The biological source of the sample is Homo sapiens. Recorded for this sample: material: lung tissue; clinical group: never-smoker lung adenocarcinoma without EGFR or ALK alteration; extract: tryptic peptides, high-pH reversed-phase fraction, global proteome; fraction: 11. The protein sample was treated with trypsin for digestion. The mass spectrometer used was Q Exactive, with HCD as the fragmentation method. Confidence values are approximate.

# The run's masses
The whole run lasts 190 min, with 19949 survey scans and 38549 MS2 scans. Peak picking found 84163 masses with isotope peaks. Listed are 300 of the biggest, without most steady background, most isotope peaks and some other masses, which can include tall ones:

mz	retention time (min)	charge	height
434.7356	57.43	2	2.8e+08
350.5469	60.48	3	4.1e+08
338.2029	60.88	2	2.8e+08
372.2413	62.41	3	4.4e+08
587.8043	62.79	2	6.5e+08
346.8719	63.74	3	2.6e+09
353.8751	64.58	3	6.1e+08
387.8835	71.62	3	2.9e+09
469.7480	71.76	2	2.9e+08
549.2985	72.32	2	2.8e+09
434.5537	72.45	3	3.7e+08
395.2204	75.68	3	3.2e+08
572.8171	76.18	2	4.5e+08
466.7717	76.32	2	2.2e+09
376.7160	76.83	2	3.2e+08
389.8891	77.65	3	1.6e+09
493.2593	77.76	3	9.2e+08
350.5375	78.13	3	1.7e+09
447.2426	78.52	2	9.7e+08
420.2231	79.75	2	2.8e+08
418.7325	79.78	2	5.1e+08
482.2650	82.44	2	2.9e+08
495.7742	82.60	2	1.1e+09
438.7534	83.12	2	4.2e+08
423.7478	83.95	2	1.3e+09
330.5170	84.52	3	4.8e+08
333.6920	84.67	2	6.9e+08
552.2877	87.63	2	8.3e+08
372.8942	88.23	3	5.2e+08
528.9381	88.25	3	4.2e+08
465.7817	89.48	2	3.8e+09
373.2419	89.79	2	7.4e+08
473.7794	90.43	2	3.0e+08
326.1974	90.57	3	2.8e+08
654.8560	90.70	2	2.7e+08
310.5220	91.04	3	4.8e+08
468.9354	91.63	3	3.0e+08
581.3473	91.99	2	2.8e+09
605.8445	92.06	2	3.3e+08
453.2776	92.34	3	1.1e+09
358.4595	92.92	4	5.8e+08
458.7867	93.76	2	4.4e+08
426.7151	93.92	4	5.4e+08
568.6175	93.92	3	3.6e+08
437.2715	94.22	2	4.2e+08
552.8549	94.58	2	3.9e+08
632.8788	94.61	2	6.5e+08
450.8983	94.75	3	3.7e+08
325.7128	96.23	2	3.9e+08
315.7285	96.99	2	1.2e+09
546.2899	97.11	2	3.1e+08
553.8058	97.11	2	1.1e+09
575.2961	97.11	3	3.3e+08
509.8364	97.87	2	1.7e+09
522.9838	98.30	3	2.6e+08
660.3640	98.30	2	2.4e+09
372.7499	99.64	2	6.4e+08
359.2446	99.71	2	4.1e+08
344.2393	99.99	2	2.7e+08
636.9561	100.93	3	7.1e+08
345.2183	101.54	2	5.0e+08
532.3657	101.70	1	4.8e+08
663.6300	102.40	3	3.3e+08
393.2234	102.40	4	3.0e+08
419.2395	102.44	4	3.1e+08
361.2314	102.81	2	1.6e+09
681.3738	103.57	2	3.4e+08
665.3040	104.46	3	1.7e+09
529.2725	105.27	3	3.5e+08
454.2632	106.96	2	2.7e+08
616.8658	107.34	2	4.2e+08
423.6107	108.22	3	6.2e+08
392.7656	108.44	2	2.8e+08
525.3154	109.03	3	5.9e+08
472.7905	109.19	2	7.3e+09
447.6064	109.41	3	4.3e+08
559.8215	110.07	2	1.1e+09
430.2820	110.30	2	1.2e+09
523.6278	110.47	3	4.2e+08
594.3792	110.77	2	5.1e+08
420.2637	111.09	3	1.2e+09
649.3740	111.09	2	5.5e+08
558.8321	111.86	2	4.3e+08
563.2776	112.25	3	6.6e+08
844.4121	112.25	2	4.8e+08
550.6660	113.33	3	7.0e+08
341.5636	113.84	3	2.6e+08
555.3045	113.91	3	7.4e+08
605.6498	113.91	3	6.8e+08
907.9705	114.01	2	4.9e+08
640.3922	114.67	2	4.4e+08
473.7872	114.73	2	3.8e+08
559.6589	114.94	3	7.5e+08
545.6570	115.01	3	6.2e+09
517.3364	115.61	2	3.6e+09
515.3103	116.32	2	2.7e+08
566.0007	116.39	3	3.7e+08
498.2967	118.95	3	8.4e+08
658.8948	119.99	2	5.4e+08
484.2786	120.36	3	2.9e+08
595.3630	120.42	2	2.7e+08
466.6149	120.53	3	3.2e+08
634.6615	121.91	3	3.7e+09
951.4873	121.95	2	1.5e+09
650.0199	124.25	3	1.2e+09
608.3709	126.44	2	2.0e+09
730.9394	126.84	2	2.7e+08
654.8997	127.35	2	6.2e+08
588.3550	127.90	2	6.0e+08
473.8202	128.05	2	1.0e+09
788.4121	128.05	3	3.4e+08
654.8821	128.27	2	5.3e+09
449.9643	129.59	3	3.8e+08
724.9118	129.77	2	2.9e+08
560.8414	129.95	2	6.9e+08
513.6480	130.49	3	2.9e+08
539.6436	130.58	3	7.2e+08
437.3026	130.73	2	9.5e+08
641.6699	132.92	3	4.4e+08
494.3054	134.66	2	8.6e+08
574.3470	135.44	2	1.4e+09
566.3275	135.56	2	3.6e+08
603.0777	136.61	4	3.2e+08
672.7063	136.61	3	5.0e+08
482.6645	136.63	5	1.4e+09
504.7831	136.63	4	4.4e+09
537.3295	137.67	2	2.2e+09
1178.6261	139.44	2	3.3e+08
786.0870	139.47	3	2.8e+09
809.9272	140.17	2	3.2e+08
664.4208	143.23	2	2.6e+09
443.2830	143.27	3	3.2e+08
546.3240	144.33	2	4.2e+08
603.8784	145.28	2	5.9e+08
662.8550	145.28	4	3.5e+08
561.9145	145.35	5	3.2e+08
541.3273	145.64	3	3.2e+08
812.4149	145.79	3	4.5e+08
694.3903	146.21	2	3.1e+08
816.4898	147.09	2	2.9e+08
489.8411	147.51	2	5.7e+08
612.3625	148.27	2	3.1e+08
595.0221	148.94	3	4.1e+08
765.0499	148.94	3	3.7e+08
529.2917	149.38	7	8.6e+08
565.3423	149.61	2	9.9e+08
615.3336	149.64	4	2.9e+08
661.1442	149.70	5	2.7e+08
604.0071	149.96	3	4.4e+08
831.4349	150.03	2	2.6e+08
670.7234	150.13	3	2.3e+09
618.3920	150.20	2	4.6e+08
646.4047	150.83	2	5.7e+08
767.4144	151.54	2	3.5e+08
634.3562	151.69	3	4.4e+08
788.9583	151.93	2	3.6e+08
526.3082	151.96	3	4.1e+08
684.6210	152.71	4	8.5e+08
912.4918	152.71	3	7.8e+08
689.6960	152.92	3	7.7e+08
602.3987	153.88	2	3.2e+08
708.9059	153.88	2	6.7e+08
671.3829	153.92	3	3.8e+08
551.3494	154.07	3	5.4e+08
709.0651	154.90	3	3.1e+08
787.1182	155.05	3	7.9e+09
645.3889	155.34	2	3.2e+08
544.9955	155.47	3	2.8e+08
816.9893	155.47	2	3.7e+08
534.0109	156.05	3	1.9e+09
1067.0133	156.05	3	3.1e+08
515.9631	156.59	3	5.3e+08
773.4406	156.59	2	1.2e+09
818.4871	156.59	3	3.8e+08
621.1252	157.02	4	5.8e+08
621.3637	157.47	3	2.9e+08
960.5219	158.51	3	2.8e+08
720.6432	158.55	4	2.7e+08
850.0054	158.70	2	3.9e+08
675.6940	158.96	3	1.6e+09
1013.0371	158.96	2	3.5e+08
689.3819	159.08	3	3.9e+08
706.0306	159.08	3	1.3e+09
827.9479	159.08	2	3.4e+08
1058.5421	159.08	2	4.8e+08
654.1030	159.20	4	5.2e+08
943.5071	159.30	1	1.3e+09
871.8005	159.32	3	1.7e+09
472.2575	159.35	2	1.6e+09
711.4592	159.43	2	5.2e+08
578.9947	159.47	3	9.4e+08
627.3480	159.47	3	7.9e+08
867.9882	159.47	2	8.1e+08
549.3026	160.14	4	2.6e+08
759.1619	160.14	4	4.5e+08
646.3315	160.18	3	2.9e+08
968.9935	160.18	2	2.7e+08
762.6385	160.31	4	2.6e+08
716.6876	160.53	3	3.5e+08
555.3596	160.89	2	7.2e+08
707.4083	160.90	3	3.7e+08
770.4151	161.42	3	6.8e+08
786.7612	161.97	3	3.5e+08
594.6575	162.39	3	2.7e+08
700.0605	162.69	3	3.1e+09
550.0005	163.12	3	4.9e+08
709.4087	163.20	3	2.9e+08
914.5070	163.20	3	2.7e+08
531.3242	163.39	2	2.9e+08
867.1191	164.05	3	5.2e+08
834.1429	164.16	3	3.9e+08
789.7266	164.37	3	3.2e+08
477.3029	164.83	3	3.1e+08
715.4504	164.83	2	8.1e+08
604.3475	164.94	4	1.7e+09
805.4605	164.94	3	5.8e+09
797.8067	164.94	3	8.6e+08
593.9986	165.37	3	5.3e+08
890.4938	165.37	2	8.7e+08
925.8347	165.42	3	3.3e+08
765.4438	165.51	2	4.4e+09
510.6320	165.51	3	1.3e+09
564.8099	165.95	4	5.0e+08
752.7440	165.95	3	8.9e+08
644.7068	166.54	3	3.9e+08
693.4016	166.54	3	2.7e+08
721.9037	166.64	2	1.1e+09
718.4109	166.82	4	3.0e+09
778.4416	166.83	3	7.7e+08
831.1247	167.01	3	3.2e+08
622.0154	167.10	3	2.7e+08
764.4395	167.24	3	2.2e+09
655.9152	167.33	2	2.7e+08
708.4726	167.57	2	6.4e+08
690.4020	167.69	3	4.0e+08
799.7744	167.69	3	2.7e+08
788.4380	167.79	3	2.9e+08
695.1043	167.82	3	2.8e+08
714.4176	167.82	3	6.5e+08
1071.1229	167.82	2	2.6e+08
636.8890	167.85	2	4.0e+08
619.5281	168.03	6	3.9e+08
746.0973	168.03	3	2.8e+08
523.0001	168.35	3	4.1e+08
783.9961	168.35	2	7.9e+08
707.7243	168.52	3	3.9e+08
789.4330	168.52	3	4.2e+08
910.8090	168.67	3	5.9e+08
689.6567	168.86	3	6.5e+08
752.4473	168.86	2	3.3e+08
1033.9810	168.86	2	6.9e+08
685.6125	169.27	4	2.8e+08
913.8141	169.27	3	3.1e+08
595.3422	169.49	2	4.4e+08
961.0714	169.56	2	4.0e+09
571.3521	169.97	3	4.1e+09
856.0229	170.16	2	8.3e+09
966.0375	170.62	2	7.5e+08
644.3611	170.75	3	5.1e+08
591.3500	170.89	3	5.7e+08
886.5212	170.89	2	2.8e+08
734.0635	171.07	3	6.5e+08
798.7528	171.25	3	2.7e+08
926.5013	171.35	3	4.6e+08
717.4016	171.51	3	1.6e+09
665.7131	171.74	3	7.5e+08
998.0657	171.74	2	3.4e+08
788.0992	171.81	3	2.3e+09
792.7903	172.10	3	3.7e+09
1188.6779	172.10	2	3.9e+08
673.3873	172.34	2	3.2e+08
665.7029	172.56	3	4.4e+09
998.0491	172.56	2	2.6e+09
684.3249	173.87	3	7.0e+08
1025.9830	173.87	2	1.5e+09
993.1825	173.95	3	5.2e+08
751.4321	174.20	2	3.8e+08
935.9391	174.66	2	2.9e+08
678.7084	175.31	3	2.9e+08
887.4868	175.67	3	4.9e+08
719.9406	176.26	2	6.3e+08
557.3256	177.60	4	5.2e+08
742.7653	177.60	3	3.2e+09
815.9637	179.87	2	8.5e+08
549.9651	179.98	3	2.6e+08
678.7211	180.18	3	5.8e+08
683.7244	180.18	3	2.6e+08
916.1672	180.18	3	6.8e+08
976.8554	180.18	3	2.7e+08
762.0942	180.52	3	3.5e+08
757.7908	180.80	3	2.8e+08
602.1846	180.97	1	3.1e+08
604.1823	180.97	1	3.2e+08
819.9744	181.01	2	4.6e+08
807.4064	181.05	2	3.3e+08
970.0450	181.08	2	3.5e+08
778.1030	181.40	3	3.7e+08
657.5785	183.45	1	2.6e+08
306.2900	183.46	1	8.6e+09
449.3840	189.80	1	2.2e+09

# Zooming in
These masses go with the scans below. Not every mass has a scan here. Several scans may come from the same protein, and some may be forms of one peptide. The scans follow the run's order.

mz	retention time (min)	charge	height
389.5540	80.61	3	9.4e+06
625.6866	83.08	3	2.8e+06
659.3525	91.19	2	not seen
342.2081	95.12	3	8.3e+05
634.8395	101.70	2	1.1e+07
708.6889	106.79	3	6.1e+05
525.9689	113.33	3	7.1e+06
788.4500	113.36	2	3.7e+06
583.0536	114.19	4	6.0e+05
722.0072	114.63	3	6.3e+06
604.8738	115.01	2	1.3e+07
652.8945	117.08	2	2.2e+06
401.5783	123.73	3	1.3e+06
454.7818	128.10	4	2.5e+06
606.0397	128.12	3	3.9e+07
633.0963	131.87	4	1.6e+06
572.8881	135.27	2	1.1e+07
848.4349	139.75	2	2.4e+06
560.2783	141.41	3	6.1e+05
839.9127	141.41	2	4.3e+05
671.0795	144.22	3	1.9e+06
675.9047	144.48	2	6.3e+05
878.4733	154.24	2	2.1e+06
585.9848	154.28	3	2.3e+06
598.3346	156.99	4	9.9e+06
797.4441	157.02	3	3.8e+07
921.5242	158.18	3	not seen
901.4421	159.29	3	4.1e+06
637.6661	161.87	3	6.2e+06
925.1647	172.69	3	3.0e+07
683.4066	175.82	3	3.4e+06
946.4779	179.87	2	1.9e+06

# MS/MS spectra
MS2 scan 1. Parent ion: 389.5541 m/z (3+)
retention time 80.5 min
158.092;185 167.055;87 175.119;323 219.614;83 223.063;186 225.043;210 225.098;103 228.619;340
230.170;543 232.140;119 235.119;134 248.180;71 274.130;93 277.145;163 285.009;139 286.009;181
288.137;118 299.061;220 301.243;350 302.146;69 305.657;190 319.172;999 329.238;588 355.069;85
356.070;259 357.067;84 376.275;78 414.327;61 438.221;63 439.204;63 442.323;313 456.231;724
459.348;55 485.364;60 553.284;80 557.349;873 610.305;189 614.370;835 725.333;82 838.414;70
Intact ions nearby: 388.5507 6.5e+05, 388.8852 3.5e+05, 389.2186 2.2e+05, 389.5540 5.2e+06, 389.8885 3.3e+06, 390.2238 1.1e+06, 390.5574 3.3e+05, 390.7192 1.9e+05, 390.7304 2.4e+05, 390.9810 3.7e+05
Best candidate: (+229.16)-VIDGPHSGR
How sure: 99%
Peak identities: y1-NH3 = 158.092, y1 = 175.119, y4-H2O++ = 219.614, int(HS) = 225.098, y4++ = 228.619, whole tag = 230.170, y2 = 232.140, int(PH) = 235.119, y5++ = 277.145, a1 = 301.243, y3-NH3 = 302.146, y6++ = 305.657, y3 = 319.172, b1 = 329.238, a2 = 414.327, y4-H2O = 438.221, y4-NH3 = 439.204, b2 = 442.323, y4 = 456.231, y5 = 553.284, b3 = 557.349, y6 = 610.305, b4 = 614.370, y7 = 725.333, y8 = 838.414

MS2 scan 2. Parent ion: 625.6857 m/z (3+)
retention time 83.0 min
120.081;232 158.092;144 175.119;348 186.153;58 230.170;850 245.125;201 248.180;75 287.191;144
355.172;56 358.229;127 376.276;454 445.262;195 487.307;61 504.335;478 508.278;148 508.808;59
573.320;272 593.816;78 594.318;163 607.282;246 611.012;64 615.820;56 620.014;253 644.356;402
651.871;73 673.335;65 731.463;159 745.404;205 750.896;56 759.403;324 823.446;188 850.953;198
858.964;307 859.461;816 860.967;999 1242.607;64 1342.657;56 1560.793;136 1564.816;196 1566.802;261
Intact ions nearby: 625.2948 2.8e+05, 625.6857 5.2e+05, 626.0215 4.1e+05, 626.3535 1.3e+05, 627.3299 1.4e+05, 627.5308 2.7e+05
Best candidate: (+229.16)-GASQATNRENIQK(+229.16)
How sure: 99%
Peak identities: whole tag = 230.170, b1 = 287.191, b2 = 358.229, y1 = 376.276, b3 = 445.262, y2-NH3 = 487.307, y2 = 504.335, b8++ = 508.278, y6++ = 508.808, b4 = 573.320, parent-NH3+++ = 620.014, b5 = 644.356, y9++ = 651.871, y4 = 731.463, b6 = 745.404, y11-NH3++ = 750.896

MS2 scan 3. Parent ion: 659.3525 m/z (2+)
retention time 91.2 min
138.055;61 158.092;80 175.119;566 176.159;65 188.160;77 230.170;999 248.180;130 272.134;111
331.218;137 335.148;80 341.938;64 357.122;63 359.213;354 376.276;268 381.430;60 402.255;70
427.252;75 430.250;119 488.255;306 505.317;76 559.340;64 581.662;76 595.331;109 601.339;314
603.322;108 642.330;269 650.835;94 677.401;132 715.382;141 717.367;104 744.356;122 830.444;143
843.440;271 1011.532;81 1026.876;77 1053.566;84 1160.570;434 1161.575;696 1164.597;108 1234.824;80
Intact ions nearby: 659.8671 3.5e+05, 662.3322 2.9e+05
Best candidate: (+229.16)-EELNQSVNR
How sure: 99%
Peak identities: y1-NH3 = 158.092, y1 = 175.119, whole tag = 230.170, y2-NH3 = 272.134, a1 = 331.218, b1 = 359.213, b2 = 488.255, b3 = 601.339, y5 = 603.322, parent-NH3++ = 650.835, b4 = 715.382, y6 = 717.367, y7 = 830.444, b5 = 843.440, b7-H2O = 1011.532

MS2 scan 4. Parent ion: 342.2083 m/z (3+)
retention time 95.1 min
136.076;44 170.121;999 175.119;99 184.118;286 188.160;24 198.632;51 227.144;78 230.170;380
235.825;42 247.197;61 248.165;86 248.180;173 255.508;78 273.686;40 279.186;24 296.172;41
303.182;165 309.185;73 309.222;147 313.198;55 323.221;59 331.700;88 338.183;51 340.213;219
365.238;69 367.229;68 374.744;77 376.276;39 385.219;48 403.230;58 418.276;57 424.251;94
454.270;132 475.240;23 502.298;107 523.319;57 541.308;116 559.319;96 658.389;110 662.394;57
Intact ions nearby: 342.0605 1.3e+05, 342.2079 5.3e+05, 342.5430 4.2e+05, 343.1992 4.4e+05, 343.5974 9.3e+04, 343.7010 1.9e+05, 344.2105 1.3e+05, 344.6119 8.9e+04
Best candidate: (+229.16)-HGVRIDV
How sure: 95%
Peak identities: b1++ = 184.118, whole tag = 230.170, int(GVR) = 313.198, b4-NH3++ = 331.700, b4++ = 340.213, b1 = 367.229, int(RID) = 385.219, b2 = 424.251, b6++ = 454.270, y4 = 502.298, b3 = 523.319, y6 = 658.389, b4-NH3 = 662.394

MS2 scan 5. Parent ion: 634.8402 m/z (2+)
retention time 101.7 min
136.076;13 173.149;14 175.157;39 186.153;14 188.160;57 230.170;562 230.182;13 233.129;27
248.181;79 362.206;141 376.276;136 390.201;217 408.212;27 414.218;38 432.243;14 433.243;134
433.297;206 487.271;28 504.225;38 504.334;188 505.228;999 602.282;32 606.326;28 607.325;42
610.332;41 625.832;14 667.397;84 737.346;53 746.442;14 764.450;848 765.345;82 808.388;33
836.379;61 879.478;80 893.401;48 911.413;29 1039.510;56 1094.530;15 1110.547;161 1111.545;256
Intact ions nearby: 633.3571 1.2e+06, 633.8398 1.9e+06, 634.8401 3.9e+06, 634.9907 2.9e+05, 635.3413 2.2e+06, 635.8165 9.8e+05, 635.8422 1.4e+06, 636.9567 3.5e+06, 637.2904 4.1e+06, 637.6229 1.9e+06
Best candidate: (+229.16)-C(+57.02)DPYAGK(+229.16)
How sure: 99%
Peak identities: Imm-Y = 136.076, whole tag = 230.170, a1 = 362.206, y1 = 376.276, b1 = 390.201, y2 = 433.297, y3 = 504.334, b2 = 505.228, b3 = 602.282, parent-H2O++ = 625.832, y4 = 667.397, a4 = 737.346, y5 = 764.450, b4 = 765.345, a5 = 808.388, b5 = 836.379, y6 = 879.478, b6 = 893.401

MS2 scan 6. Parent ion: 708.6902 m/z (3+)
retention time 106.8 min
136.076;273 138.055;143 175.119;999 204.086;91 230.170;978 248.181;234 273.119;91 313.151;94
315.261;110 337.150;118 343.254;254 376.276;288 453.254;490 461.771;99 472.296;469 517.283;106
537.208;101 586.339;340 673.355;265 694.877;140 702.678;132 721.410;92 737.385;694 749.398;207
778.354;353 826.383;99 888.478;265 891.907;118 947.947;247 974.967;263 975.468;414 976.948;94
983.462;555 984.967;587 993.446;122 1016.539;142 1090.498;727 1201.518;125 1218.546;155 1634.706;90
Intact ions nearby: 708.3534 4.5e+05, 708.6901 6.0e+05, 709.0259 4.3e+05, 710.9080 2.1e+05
Best candidate: (+229.16)-LENYRQPSQAGLSC(+57.02)DR as its M+1 isotope
How sure: 99%
Peak identities: Imm-Y = 136.076, y1 = 175.119, whole tag = 230.170, y2-NH3 = 273.119, int(QPS) = 313.151, a1 = 315.261, b1 = 343.254, b5++ = 453.254, b2 = 472.296, b6++ = 517.283, y4 = 537.208, b3 = 586.339, b9++ = 673.355, parent-NH3+++ = 702.678, a4 = 721.410, b11++ = 737.385, b4 = 749.398, y7 = 778.354, y14++ = 826.383, b5-NH3 = 888.478, b15++ = 974.967, b15++ 13C = 975.468, y9 = 993.446, b6-NH3 = 1016.539, y10 = 1090.498, y11-NH3 = 1201.518, y11 = 1218.546

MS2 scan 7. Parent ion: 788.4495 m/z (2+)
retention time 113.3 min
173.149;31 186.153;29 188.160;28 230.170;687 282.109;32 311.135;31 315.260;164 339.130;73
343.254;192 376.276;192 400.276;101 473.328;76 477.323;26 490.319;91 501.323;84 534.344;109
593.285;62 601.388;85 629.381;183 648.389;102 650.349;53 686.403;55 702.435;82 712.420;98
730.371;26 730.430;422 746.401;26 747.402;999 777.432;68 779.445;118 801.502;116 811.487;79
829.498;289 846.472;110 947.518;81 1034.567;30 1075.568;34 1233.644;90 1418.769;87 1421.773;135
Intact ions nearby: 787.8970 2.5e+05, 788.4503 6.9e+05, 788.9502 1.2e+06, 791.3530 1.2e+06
Best candidate: (+229.16)-LGTQTVPC(+57.02)NK(+229.16)
How sure: 99%
Peak identities: whole tag = 230.170, a1 = 315.260, b1 = 343.254, y1 = 376.276, b2 = 400.276, a3 = 473.328, y2 = 490.319, b3 = 501.323, a4 = 601.388, b4 = 629.381, y3 = 650.349, a5 = 702.435, b5-H2O = 712.420, y4-NH3 = 730.371, b5 = 730.430, y4 = 747.402, parent-H2O++ = 779.445, a6 = 801.502, b6-H2O = 811.487, b6 = 829.498, y5 = 846.472, y6 = 947.518, y7 = 1075.568, y9 = 1233.644

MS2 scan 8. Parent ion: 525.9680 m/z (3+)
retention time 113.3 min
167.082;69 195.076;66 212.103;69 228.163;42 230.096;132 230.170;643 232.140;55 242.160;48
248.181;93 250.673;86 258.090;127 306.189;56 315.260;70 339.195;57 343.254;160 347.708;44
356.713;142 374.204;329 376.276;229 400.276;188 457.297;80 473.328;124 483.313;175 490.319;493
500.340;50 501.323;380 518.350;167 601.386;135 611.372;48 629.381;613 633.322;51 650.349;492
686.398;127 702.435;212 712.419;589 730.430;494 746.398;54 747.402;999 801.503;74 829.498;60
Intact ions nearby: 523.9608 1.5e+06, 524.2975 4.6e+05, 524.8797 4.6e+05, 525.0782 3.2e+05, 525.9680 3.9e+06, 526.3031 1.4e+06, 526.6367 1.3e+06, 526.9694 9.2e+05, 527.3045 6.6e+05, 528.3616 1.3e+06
Same neutral mass as scan 7, at another charge and at about the same time. The peaks in common include scan 7's b3, b4, b5, b6, y1, y2, y3 and y4.
Best candidate: (+229.16)-LGTQTVPC(+57.02)NK(+229.16)
How sure: 99%
Peak identities: int(PC(+57.02)-CO) = 230.096, whole tag = 230.170, int(PC(+57.02)) = 258.090, a1 = 315.260, b1 = 343.254, y4++ = 374.204, y1 = 376.276, b2 = 400.276, a3 = 473.328, b3-H2O = 483.313, y2 = 490.319, b3 = 501.323, a4 = 601.386, b4-H2O = 611.372, b4 = 629.381, y3-NH3 = 633.322, y3 = 650.349, a5 = 702.435, b5-H2O = 712.419, b5 = 730.430, y4 = 747.402, a6 = 801.503, b6 = 829.498

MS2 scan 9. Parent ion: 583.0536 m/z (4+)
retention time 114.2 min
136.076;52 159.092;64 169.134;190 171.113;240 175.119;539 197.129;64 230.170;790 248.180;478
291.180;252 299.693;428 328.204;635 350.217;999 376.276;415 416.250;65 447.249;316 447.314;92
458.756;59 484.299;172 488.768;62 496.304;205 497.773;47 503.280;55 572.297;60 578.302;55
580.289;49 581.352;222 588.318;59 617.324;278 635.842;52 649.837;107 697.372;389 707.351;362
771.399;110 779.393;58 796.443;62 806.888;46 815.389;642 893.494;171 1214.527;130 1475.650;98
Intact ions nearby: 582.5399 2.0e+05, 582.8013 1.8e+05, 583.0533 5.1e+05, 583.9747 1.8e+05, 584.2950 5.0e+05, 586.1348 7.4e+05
Best candidate: (+229.16)-WSGGPGLREEDTDTPGLRR as its M+1 isotope
How sure: 99%
Peak identities: Imm-W = 159.092, int(GL) = 171.113, y1 = 175.119, whole tag = 230.170, y5-NH3++ = 291.180, y5++ = 299.693, y6++ = 350.217, b1 = 416.250, y4-NH3 = 484.299, b2 = 503.280, parent-H2O++++ = 578.302, y10++ = 580.289, y5-NH3 = 581.352, b4 = 617.324, b10++ = 649.837, b11++ = 707.351, b6 = 771.399, y7-H2O = 796.443, b13++ = 815.389

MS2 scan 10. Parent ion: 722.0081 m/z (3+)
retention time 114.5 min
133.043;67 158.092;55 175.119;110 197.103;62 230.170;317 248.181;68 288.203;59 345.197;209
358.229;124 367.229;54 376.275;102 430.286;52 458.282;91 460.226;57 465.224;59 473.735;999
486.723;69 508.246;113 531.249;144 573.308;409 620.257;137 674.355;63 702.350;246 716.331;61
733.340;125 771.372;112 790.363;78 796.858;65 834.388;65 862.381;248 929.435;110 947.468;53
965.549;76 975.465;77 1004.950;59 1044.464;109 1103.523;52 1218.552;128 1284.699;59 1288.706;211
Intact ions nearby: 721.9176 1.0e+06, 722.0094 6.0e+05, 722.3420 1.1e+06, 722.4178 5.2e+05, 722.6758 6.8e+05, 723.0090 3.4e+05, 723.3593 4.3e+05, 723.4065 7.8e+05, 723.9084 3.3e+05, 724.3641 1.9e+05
Best candidate: (+229.16)-DIDEC(+57.02)LQN(+0.98)GRIC(+57.02)NNGR
How sure: 99%
Peak identities: Imm-C(cam) = 133.043, y1-NH3 = 158.092, y1 = 175.119, whole tag = 230.170, b1 = 345.197, a2 = 430.286, b2 = 458.282, y4 = 460.226, y8-NH3++ = 465.224, y8++ = 473.735, y9++ = 531.249, b3 = 573.308, y5 = 620.257, a4 = 674.355, b4 = 702.350, y6 = 733.340, a5 = 834.388, b5 = 862.381, y8-NH3 = 929.435, a6 = 947.468, b6 = 975.465, y9-NH3 = 1044.464, b7 = 1103.523, b8 = 1218.552

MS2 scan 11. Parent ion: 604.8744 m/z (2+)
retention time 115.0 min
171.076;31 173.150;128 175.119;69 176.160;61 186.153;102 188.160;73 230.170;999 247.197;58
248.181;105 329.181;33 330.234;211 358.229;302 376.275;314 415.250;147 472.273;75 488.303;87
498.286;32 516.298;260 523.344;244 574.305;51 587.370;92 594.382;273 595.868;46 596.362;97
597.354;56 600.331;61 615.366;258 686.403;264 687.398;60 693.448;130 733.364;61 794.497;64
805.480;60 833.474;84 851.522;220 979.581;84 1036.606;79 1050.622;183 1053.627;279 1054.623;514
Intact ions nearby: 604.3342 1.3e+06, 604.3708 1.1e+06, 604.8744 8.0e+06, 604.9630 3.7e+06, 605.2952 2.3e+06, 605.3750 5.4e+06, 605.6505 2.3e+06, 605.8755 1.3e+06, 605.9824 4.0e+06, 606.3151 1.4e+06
Best candidate: (+229.16)-QGTVAFK(+229.16)
How sure: 99%
Peak identities: whole tag = 230.170, int(GTVA) = 329.181, a1 = 330.234, b1 = 358.229, y1 = 376.275, b2 = 415.250, a3 = 488.303, b3-H2O = 498.286, b3 = 516.298, y2 = 523.344, a4 = 587.370, y3 = 594.382, parent-H2O++ = 595.868, parent-NH3++ = 596.362, b4-H2O = 597.354, b4 = 615.366, b5 = 686.403, y4 = 693.448, y5 = 794.497, a6 = 805.480, b6 = 833.474, y6 = 851.522

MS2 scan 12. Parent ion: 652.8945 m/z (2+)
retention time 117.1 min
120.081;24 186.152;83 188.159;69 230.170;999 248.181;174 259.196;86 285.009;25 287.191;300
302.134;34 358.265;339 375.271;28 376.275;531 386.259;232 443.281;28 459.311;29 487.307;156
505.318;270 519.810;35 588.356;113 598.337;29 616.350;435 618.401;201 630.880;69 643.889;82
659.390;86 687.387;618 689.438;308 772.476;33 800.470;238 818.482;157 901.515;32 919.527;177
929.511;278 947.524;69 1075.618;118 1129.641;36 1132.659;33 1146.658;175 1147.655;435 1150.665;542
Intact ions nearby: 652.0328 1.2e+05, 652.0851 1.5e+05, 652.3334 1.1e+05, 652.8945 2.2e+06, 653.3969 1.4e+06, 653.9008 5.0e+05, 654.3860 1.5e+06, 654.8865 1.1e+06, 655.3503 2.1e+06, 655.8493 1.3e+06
Best candidate: (+229.16)-GVTEAIEK(+229.16)
How sure: 99%
Peak identities: whole tag = 230.170, a1 = 259.196, b1 = 287.191, int(TEA) = 302.134, a2 = 358.265, y1 = 376.275, b2 = 386.259, a3 = 459.311, b3 = 487.307, y2 = 505.318, a4 = 588.356, b4-H2O = 598.337, b4 = 616.350, y3 = 618.401, parent-H2O++ = 643.889, a5 = 659.390, b5 = 687.387, y4 = 689.438, a6 = 772.476, b6 = 800.470, y5 = 818.482, y6-H2O = 901.515, y6 = 919.527, b7 = 929.511

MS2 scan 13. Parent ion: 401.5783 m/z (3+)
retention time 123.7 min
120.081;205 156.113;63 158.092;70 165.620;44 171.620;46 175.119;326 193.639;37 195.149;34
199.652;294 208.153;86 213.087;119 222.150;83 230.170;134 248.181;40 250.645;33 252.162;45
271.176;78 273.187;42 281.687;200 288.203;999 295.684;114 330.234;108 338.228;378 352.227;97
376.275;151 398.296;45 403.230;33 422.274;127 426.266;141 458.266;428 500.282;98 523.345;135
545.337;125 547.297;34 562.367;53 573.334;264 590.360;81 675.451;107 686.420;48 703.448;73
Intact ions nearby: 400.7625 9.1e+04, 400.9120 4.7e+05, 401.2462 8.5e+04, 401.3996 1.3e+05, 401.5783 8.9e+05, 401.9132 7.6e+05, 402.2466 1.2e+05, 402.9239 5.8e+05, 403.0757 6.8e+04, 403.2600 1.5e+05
Best candidate: (+229.16)-RGFIPN(+0.98)IR
How sure: 99%
Peak identities: Imm-F = 120.081, y1-NH3 = 158.092, y1 = 175.119, b1++ = 193.639, int(PN(+0.98)) = 213.087, b2++ = 222.150, whole tag = 230.170, y4++ = 250.645, y2-NH3 = 271.176, y2 = 288.203, b3++ = 295.684, b4++ = 352.227, y3 = 403.230, b2-NH3 = 426.266, b6++ = 458.266, y4 = 500.282, a3 = 562.367, b3-NH3 = 573.334, b3 = 590.360, a4 = 675.451, b4-NH3 = 686.420, b4 = 703.448

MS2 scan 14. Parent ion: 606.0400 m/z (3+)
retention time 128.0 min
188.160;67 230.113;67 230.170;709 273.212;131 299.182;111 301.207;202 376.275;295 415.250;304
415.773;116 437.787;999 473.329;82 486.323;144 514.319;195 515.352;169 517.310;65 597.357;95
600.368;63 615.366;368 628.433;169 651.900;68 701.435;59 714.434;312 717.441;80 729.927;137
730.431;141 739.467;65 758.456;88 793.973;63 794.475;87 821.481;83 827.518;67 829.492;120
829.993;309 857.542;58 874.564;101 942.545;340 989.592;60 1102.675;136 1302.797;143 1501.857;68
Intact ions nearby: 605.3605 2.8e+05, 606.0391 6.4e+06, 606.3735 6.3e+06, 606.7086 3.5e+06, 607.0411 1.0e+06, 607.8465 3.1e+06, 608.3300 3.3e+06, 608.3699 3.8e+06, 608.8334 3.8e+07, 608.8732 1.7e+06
Best candidate: (+229.16)-ANVTVLDTQIRK(+229.16)
How sure: 99%
Peak identities: int(TQ) = 230.113, whole tag = 230.170, a1 = 273.212, b1 = 301.207, y1 = 376.275, b2 = 415.250, y5++ = 437.787, a3 = 486.323, b3 = 514.319, y2-NH3 = 515.352, b4-H2O = 597.357, parent-NH3+++ = 600.368, b4 = 615.366, y3-NH3 = 628.433, y9++ = 651.900, y10++ = 701.435, b5 = 714.434, y11++ = 758.456, b6 = 827.518, y5-NH3 = 857.542, y5 = 874.564, b7 = 942.545, y6 = 989.592, y7 = 1102.675, y9 = 1302.797

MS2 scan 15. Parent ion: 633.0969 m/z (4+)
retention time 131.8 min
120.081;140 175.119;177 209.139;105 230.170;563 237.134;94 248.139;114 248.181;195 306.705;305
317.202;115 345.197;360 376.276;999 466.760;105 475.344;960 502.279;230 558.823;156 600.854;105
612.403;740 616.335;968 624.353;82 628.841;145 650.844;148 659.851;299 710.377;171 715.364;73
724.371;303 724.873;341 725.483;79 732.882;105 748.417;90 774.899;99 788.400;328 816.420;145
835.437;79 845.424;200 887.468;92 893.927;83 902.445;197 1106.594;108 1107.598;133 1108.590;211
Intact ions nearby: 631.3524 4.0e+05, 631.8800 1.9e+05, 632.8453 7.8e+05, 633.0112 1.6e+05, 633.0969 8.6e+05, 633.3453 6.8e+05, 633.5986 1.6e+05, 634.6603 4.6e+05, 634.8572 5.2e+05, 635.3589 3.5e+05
Best candidate: (+229.16)-DNRFAVALDSEQNNIHVK(+229.16) as its M+1 isotope
How sure: 99%
Peak identities: Imm-F = 120.081, int(HV-CO) = 209.139, whole tag = 230.170, int(HV) = 237.134, y3++ = 306.705, a1 = 317.202, b1 = 345.197, y1 = 376.276, b6++ = 466.760, y2 = 475.344, b7++ = 502.279, b8++ = 558.823, y3 = 612.403, b9++ = 616.335, b10-H2O++ = 650.844, b10++ = 659.851, b11-H2O++ = 715.364, b11++ = 724.371, b11++ 13C = 724.873, y4 = 725.483, b12++ = 788.400, b5-NH3 = 816.420, b13++ = 845.424, b14-NH3++ = 893.927, b14++ = 902.445

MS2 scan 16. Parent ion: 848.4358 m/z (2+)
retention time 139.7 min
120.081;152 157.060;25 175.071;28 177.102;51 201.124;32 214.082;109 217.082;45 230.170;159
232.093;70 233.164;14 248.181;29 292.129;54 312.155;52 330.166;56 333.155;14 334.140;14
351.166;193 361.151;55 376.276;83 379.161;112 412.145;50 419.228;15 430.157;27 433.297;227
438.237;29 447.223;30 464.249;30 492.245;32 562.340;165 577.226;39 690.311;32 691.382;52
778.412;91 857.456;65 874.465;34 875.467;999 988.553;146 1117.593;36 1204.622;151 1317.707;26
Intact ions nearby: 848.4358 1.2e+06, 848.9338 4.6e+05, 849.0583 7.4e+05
Best candidate: SSGFISELPSEEGK(+229.16)
How sure: 99%
Peak identities: Imm-F = 120.081, b2-H2O = 157.060, b2 = 175.071, int(IS) = 201.124, b3-H2O = 214.082, int(SE) = 217.082, whole tag = 230.170, b3 = 232.093, int(SGF) = 292.129, int(ISE-H2O) = 312.155, int(ISE) = 330.166, a4 = 351.166, b4-H2O = 361.151, y1 = 376.276, b4 = 379.161, y2 = 433.297, a5 = 464.249, b5 = 492.245, y3 = 562.340, b7-H2O = 690.311, y4 = 691.382, y5 = 778.412, y6-H2O = 857.456, y6 = 875.467, y7 = 988.553, y8 = 1117.593, y9 = 1204.622, y10 = 1317.707

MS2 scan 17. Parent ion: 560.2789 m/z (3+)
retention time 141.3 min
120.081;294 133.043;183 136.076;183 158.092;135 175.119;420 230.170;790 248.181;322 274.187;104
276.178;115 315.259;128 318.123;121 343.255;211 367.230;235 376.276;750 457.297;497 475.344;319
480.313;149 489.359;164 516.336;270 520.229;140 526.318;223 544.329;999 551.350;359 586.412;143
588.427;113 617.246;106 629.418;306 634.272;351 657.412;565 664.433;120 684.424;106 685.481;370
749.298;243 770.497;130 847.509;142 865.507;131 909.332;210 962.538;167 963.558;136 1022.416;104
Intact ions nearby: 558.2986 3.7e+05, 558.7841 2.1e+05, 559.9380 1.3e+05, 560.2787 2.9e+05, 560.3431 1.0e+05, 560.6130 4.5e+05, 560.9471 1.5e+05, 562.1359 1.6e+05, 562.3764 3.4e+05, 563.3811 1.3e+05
Best candidate: (+229.16)-LNSLLC(+57.02)DNGQC(+57.02)R
How sure: 99%
Peak identities: Imm-C(cam) = 133.043, y1-NH3 = 158.092, y1 = 175.119, whole tag = 230.170, a1 = 315.259, y2-NH3 = 318.123, b1 = 343.255, b2 = 457.297, a3 = 516.336, y4 = 520.229, b3-H2O = 526.318, b3 = 544.329, y5-NH3 = 617.246, a4 = 629.418, y5 = 634.272, b4 = 657.412, y6 = 749.298, b5 = 770.497, y7 = 909.332, y8 = 1022.416

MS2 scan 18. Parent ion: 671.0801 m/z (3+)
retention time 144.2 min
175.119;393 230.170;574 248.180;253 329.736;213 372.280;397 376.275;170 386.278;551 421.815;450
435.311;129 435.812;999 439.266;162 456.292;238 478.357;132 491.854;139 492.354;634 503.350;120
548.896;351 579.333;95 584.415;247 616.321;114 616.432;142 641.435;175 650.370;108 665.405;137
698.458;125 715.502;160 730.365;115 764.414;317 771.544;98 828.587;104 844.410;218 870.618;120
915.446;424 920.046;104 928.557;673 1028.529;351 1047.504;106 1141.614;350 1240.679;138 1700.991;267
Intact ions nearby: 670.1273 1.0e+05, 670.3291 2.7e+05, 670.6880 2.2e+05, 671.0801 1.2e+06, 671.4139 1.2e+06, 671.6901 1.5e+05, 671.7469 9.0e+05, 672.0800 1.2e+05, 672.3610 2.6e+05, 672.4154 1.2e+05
Best candidate: (+229.16)-AK(+229.16)LVILANNC(+57.02)PALR
How sure: 99%
Peak identities: y1 = 175.119, whole tag = 230.170, b2++ = 329.736, b3++ = 386.278, b4++ = 435.812, y4-NH3 = 439.266, y4 = 456.292, b5++ = 492.354, b6++ = 548.896, b7++ = 584.415, y5 = 616.321, b8++ = 641.435, parent-NH3+++ = 665.405, b9++ = 698.458, y6 = 730.365, b3 = 771.544, y7 = 844.410, b4 = 870.618, y8 = 915.446, y9 = 1028.529, y10 = 1141.614, y11 = 1240.679
Further peaks fit a co-eluting peptide: (+229.16)-TTFANVVNVC(+57.02)GNQSIR (3+, m/z 670.35): b3 = 579.333, b4 = 650.370, b5 = 764.414, y9 = 1047.504

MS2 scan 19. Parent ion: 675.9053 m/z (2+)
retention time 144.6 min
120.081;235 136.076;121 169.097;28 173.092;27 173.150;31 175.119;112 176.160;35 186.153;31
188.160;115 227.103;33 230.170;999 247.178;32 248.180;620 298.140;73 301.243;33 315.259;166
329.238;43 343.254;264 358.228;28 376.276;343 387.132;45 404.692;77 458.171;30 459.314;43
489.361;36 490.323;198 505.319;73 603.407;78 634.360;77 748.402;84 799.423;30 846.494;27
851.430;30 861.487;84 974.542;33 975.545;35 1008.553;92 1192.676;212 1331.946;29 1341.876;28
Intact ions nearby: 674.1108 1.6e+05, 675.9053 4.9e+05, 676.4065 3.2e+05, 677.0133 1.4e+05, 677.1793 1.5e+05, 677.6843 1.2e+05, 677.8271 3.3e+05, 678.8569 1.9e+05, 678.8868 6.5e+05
Best candidate: (+229.16)-LFINEEK(+229.16)
How sure: 99%
Peak identities: Imm-F = 120.081, whole tag = 230.170, a1 = 315.259, b1 = 343.254, y1 = 376.276, b2 = 490.323, y2 = 505.319, b3 = 603.407, y3 = 634.360, y4 = 748.402, b5 = 846.494, y5 = 861.487, b6 = 975.545, y6 = 1008.553

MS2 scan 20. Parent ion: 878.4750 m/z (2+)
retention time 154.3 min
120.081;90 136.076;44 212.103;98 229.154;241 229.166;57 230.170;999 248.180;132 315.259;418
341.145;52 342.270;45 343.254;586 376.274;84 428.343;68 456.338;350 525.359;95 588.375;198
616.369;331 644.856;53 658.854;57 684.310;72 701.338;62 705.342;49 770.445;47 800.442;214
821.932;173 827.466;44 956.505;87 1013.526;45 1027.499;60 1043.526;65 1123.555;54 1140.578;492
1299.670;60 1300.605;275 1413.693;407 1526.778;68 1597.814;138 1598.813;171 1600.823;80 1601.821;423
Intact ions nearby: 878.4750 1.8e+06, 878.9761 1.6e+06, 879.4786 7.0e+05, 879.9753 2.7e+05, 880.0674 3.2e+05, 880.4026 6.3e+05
Best candidate: (+229.16)-ILC(+57.02)PGGEGFRPNPI
How sure: 99%
Peak identities: Imm-F = 120.081, int(PN) = 212.103, y2 = 229.154, whole tag = 230.170, a1 = 315.259, int(PGGE) = 341.145, b1 = 343.254, a2 = 428.343, b2 = 456.338, a3 = 588.375, b3 = 616.369, b10++ = 658.854, b5 = 770.445, y7 = 800.442, b6 = 827.466, b7 = 956.505, b8 = 1013.526, y10 = 1043.526, y11-NH3 = 1123.555, y11 = 1140.578, b10-NH3 = 1299.670, y12 = 1300.605, y13 = 1413.693

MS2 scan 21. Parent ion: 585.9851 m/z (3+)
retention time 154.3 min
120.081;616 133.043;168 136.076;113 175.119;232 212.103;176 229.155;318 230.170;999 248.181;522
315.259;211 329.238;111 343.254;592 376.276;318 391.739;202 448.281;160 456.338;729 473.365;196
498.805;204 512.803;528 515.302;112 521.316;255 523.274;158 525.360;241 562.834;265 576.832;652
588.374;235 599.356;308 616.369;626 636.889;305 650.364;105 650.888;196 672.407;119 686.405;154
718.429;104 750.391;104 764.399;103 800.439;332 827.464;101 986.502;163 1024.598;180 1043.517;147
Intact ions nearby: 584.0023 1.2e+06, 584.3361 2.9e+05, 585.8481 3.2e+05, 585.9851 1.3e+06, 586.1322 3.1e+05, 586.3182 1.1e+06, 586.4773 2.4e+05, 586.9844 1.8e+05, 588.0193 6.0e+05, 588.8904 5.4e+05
Same neutral mass as scan 20, in a different charge state and at about the same time. Recurring here: that scan's b1, b2, b3, b6, y2, y7 and y10.
Best candidate: (+229.16)-ILC(+57.02)PGGEGFRPNPI
How sure: 99%
Peak identities: Imm-F = 120.081, Imm-C(cam) = 133.043, int(PGG) = 212.103, y2 = 229.155, whole tag = 230.170, a1 = 315.259, b1 = 343.254, b2 = 456.338, a3 = 588.374, b3 = 616.369, b12++ = 764.399, y7 = 800.439, b6 = 827.464, y9 = 986.502, y10 = 1043.517

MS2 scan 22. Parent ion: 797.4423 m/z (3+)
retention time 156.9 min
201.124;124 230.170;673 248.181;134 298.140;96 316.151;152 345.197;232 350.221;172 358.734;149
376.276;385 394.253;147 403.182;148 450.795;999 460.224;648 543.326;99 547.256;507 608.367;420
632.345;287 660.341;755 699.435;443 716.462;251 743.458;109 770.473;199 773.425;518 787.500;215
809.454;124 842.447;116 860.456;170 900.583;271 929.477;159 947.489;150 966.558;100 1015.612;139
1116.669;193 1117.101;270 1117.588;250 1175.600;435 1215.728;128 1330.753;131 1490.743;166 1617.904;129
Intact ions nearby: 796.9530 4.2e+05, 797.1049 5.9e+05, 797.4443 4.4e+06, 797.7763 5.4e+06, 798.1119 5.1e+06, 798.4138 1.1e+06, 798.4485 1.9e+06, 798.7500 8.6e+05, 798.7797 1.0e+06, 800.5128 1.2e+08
Best candidate: (+229.16)-DDSIISSLDVTDIAPSRK(+229.16)
How sure: 99%
Peak identities: int(SI) = 201.124, whole tag = 230.170, int(DSI-H2O) = 298.140, int(DSI) = 316.151, b1 = 345.197, y4-NH3++ = 350.221, y4++ = 358.734, y1 = 376.276, y5++ = 394.253, int(SSLD) = 403.182, y6++ = 450.795, b2 = 460.224, b3 = 547.256, y9++ = 608.367, a4 = 632.345, b4 = 660.341, y4-NH3 = 699.435, y4 = 716.462, y5-NH3 = 770.473, b5 = 773.425, y5 = 787.500, y13++ = 809.454, b6-H2O = 842.447, b6 = 860.456, y6 = 900.583, b7-H2O = 929.477, b7 = 947.489, y7 = 1015.612, b9 = 1175.600, y9 = 1215.728, y10 = 1330.753, b12 = 1490.743, y13 = 1617.904

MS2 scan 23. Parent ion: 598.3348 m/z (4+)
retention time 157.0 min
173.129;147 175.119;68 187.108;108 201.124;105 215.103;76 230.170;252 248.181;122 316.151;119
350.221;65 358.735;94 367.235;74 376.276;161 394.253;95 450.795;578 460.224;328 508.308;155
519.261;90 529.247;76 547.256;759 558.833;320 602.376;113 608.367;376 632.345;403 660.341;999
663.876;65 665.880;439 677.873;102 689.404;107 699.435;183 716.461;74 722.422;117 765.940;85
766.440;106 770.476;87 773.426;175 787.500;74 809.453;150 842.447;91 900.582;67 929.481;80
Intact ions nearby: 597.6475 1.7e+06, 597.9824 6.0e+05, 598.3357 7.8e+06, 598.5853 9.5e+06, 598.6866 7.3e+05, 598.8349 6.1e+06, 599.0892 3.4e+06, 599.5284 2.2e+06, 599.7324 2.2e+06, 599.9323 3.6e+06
Same neutral mass as scan 22, in a different charge state and at about the same time. Shared peaks include scan 22's y4, y4++, y5, y5++, y6, y6++, y9++ and y13++.
Best candidate: (+229.16)-DDSIISSLDVTDIAPSRK(+229.16)
How sure: 99%
Peak identities: int(SI-CO) = 173.129, int(DV-CO) = 187.108, int(SI) = 201.124, int(DV) = 215.103, whole tag = 230.170, int(DSI) = 316.151, y4-NH3++ = 350.221, y4++ = 358.735, y1 = 376.276, y5++ = 394.253, y6++ = 450.795, b2 = 460.224, y7++ = 508.308, a3 = 519.261, b3-H2O = 529.247, b3 = 547.256, y8++ = 558.833, y9++ = 608.367, a4 = 632.345, b4 = 660.341, y10++ = 665.880, y4-NH3 = 699.435, y4 = 716.461, y11++ = 722.422, y12++ = 765.940, y12++ 13C = 766.440, y5-NH3 = 770.476, b5 = 773.426, y5 = 787.500, y13++ = 809.453, b6-H2O = 842.447, y6 = 900.582, b7-H2O = 929.481

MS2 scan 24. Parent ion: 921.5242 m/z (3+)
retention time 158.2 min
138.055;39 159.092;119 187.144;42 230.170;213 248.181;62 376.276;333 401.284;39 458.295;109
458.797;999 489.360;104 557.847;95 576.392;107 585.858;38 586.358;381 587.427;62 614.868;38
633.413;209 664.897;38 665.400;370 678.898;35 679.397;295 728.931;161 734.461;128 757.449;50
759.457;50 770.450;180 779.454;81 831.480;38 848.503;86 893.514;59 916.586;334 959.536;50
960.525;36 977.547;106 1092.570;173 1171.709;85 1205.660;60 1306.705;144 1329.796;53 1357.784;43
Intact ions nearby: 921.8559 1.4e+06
Best candidate: (+229.16)-K(+229.16)LTDPTGWVTIDENTGSIK(+229.16)
How sure: 99%
Peak identities: Imm-W = 159.092, whole tag = 230.170, y1 = 376.276, b3++ = 401.284, b4++ = 458.797, y2 = 489.360, b6++ = 557.847, y3 = 576.392, b7++ = 586.358, b1 = 587.427, y4 = 633.413, b8++ = 679.397, b9++ = 728.931, y5 = 734.461, b10-H2O++ = 770.450, b10++ = 779.454, y6-NH3 = 831.480, y6 = 848.503, b12++ = 893.514, b4 = 916.586, y7-H2O = 959.536, y7-NH3 = 960.525, y7 = 977.547, y8 = 1092.570, b7 = 1171.709, y9 = 1205.660, y10 = 1306.705, a8 = 1329.796, b8 = 1357.784

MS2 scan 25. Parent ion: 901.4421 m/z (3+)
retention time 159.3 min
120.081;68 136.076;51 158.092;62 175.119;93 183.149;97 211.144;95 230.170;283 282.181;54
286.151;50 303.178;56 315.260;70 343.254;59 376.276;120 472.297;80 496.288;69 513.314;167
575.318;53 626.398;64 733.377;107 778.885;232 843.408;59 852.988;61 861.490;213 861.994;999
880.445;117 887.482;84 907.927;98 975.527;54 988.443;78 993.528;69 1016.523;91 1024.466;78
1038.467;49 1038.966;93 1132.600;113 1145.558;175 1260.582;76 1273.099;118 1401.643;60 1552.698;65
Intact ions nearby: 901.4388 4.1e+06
Best candidate: (+229.16)-LETC(+57.02)FLRYEDEEC(+57.02)TLPIAGR as its M+1 isotope
How sure: 99%
Peak identities: Imm-F = 120.081, Imm-Y = 136.076, y1-NH3 = 158.092, y1 = 175.119, int(LP-CO) = 183.149, int(LP) = 211.144, whole tag = 230.170, int(PIA) = 282.181, y3-NH3 = 286.151, y3 = 303.178, a1 = 315.260, b1 = 343.254, b2 = 472.297, y5-NH3 = 496.288, y5 = 513.314, b7++ = 575.318, y6 = 626.398, b4 = 733.377, b10++ = 778.885, b11++ = 843.408, b5 = 880.445, y8 = 887.482, b12++ = 907.927, b6 = 993.528, y9 = 1016.523, b14++ = 1038.467, b14++ 13C = 1038.966, b7-NH3 = 1132.600, y10 = 1145.558, y11 = 1260.582, y13 = 1552.698

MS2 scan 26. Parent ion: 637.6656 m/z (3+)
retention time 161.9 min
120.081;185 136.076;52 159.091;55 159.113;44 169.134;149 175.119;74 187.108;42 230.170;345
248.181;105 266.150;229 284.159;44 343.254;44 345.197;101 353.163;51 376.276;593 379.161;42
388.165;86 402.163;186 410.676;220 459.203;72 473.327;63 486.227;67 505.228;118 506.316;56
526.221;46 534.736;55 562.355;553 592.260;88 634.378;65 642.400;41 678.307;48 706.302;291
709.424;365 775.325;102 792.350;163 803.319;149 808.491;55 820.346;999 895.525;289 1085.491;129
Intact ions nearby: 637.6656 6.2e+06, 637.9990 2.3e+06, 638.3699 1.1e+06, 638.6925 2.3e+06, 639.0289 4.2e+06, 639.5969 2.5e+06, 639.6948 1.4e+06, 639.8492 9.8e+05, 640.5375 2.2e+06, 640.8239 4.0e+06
Best candidate: (+229.16)-DC(+57.02)SNNPVSVFWK(+229.16)
How sure: 99%
Peak identities: Imm-F = 120.081, Imm-W = 159.091, int(VS-CO) = 159.113, int(VS) = 187.108, whole tag = 230.170, int(PVS-H2O) = 266.150, int(PVS) = 284.159, b1 = 345.197, y1 = 376.276, b2 = 505.228, y2 = 562.355, b3 = 592.260, a4 = 678.307, b4 = 706.302, y3 = 709.424, a5 = 792.350, b5-NH3 = 803.319, y4 = 808.491, b5 = 820.346, y5 = 895.525, b8-H2O = 1085.491

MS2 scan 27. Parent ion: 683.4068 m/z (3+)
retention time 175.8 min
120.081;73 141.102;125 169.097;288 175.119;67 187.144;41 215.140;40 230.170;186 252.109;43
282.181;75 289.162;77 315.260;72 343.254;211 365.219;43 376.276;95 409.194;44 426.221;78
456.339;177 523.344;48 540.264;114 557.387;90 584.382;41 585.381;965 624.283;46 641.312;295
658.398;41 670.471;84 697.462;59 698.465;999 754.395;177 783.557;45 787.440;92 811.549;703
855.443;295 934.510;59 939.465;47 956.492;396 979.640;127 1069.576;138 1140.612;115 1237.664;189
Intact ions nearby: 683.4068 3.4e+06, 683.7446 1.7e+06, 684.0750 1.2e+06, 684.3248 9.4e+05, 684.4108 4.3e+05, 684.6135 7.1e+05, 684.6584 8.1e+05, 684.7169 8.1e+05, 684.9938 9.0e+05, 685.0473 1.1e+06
Best candidate: (+229.16)-ILELLPALTTLTNHNR
How sure: 99%
Peak identities: int(PA-CO) = 141.102, int(PA) = 169.097, y1 = 175.119, int(LT-CO) = 187.144, int(LT) = 215.140, whole tag = 230.170, int(NH) = 252.109, int(LPA) = 282.181, y2 = 289.162, a1 = 315.260, b1 = 343.254, y3-NH3 = 409.194, y3 = 426.221, b2 = 456.339, y4 = 540.264, a3 = 557.387, b3 = 585.381, y5-NH3 = 624.283, y5 = 641.312, a4 = 670.471, b4 = 698.465, y6 = 754.395, a5 = 783.557, b5 = 811.549, y7 = 855.443, y8-NH3 = 939.465, y8 = 956.492, b7 = 979.640, y9 = 1069.576, y10 = 1140.612, y11 = 1237.664

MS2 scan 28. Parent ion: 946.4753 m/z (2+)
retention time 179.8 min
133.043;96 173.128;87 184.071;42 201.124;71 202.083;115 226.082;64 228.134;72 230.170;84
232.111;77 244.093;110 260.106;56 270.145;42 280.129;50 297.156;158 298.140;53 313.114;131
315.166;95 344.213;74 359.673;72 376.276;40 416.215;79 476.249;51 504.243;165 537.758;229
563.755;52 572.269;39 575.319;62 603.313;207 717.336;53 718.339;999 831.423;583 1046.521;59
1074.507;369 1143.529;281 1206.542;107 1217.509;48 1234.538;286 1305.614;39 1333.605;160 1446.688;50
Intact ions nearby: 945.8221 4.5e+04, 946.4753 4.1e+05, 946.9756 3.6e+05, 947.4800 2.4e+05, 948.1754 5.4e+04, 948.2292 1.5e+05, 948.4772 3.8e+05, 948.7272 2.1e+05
Best candidate: (+229.16)-NC(+57.02)VDINEC(+57.02)VLNSLL
How sure: 99%
Peak identities: Imm-C(cam) = 133.043, int(SL-CO) = 173.128, int(NS-H2O) = 184.071, int(SL) = 201.124, int(NS) = 202.083, int(NE-H2O) = 226.082, int(IN) = 228.134, whole tag = 230.170, int(C(+57.02)V-CO) = 232.111, int(NE) = 244.093, int(C(+57.02)V) = 260.106, int(LNS-H2O) = 297.156, int(LNS) = 315.166, b1 = 344.213, a2 = 476.249, b2 = 504.243, a3 = 575.319, b3 = 603.313, b4 = 718.339, b5 = 831.423, b7 = 1074.507, a8 = 1206.542, b8-NH3 = 1217.509, b8 = 1234.538, a9 = 1305.614, b9 = 1333.605, b10 = 1446.688

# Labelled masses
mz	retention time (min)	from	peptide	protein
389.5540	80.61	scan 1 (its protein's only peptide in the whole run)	(+229.16)-VIDGPHSGR	SUPT5H (rests on one peptide)
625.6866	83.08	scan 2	(+229.16)-GASQATNRENIQK(+229.16)	ARHGEF17
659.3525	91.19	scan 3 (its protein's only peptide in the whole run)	(+229.16)-EELNQSVNR	OFD1 (rests on one peptide)
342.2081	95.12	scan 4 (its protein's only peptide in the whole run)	(+229.16)-HGVRIDV	TMEM267 (rests on one peptide)
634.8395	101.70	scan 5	(+229.16)-C(+57.02)DPYAGK(+229.16)	MYOF
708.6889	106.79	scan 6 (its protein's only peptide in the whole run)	(+229.16)-LENYRQPSQAGLSC(+57.02)DR as its M+1 isotope	RAI1 (rests on one peptide)
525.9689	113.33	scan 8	(+229.16)-LGTQTVPC(+57.02)NK(+229.16)	CD38
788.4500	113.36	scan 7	(+229.16)-LGTQTVPC(+57.02)NK(+229.16)	CD38
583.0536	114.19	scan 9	(+229.16)-WSGGPGLREEDTDTPGLRR as its M+1 isotope	ARHGEF17
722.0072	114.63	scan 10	(+229.16)-DIDEC(+57.02)LQN(+0.98)GRIC(+57.02)NNGR	FBN1
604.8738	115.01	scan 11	(+229.16)-QGTVAFK(+229.16)	FBN1
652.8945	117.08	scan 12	(+229.16)-GVTEAIEK(+229.16)	CLASP1
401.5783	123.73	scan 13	(+229.16)-RGFIPN(+0.98)IR	FBN1 (or a close relative)
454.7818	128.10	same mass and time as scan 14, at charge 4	(+229.16)-ANVTVLDTQIRK(+229.16)	MYOF
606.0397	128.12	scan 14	(+229.16)-ANVTVLDTQIRK(+229.16)	MYOF
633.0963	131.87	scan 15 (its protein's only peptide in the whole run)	(+229.16)-DNRFAVALDSEQNNIHVK(+229.16) as its M+1 isotope	SUPT5H (rests on one peptide)
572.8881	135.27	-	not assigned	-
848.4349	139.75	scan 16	SSGFISELPSEEGK(+229.16)	CARMIL1
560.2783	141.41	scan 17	(+229.16)-LNSLLC(+57.02)DNGQC(+57.02)R	FBN1
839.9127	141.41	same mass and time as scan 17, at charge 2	(+229.16)-LNSLLC(+57.02)DNGQC(+57.02)R	FBN1
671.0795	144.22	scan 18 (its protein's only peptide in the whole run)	(+229.16)-AK(+229.16)LVILANNC(+57.02)PALR	RPL30 (rests on one peptide)
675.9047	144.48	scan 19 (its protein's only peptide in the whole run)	(+229.16)-LFINEEK(+229.16)	CASR (rests on one peptide)
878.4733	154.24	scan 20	(+229.16)-ILC(+57.02)PGGEGFRPNPI	FBN1
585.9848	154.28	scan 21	(+229.16)-ILC(+57.02)PGGEGFRPNPI	FBN1
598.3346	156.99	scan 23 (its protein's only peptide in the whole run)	(+229.16)-DDSIISSLDVTDIAPSRK(+229.16)	XRCC4 (rests on one peptide)
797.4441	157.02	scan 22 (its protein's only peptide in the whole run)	(+229.16)-DDSIISSLDVTDIAPSRK(+229.16)	XRCC4 (rests on one peptide)
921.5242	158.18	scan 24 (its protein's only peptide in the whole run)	(+229.16)-K(+229.16)LTDPTGWVTIDENTGSIK(+229.16)	DSC2 (rests on one peptide)
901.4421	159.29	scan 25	(+229.16)-LETC(+57.02)FLRYEDEEC(+57.02)TLPIAGR as its M+1 isotope	FBN1
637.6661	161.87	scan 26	(+229.16)-DC(+57.02)SNNPVSVFWK(+229.16)	CD38
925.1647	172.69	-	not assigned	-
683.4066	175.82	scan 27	(+229.16)-ILELLPALTTLTNHNR	FBN1
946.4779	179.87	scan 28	(+229.16)-NC(+57.02)VDINEC(+57.02)VLNSLL	FBN1

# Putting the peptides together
- Scans 1 and 15: 2 peptides of Transcription elongation factor SPT5 (SUPT5H, O00267). These scans cover residues 580-597 and 602-610 of its 1087 residues.
- Scans 2 and 9: 2 peptides of Rho guanine nucleotide exchange factor 17 (ARHGEF17, Q96PE2). These scans cover residues 22-40 and 1363-1375 of its 2063 residues.
- Scans 5 and 14: 2 peptides of Myoferlin (MYOF, Q9NZM1). These scans cover residues 713-724 and 1402-1408 of its 2061 residues.
- Scans 7, 8 and 26: 2 peptides of ADP-ribosyl cyclase/cyclic ADP-ribose hydrolase 1 (CD38, P28907). These scans cover residues 112-121 and 179-190 of its 300 residues.
- Scans 10, 11, 13, 17, 20, 21, 25, 27 and 28: 8 peptides of Fibrillin-1 (FBN1, P35555). These scans cover residues 233-240, 530-545, 762-782, 955-974, 1587-1600, 2381-2387 and 2777-2792 of its 2871 residues. 1 of the peptides could also come from a close relative.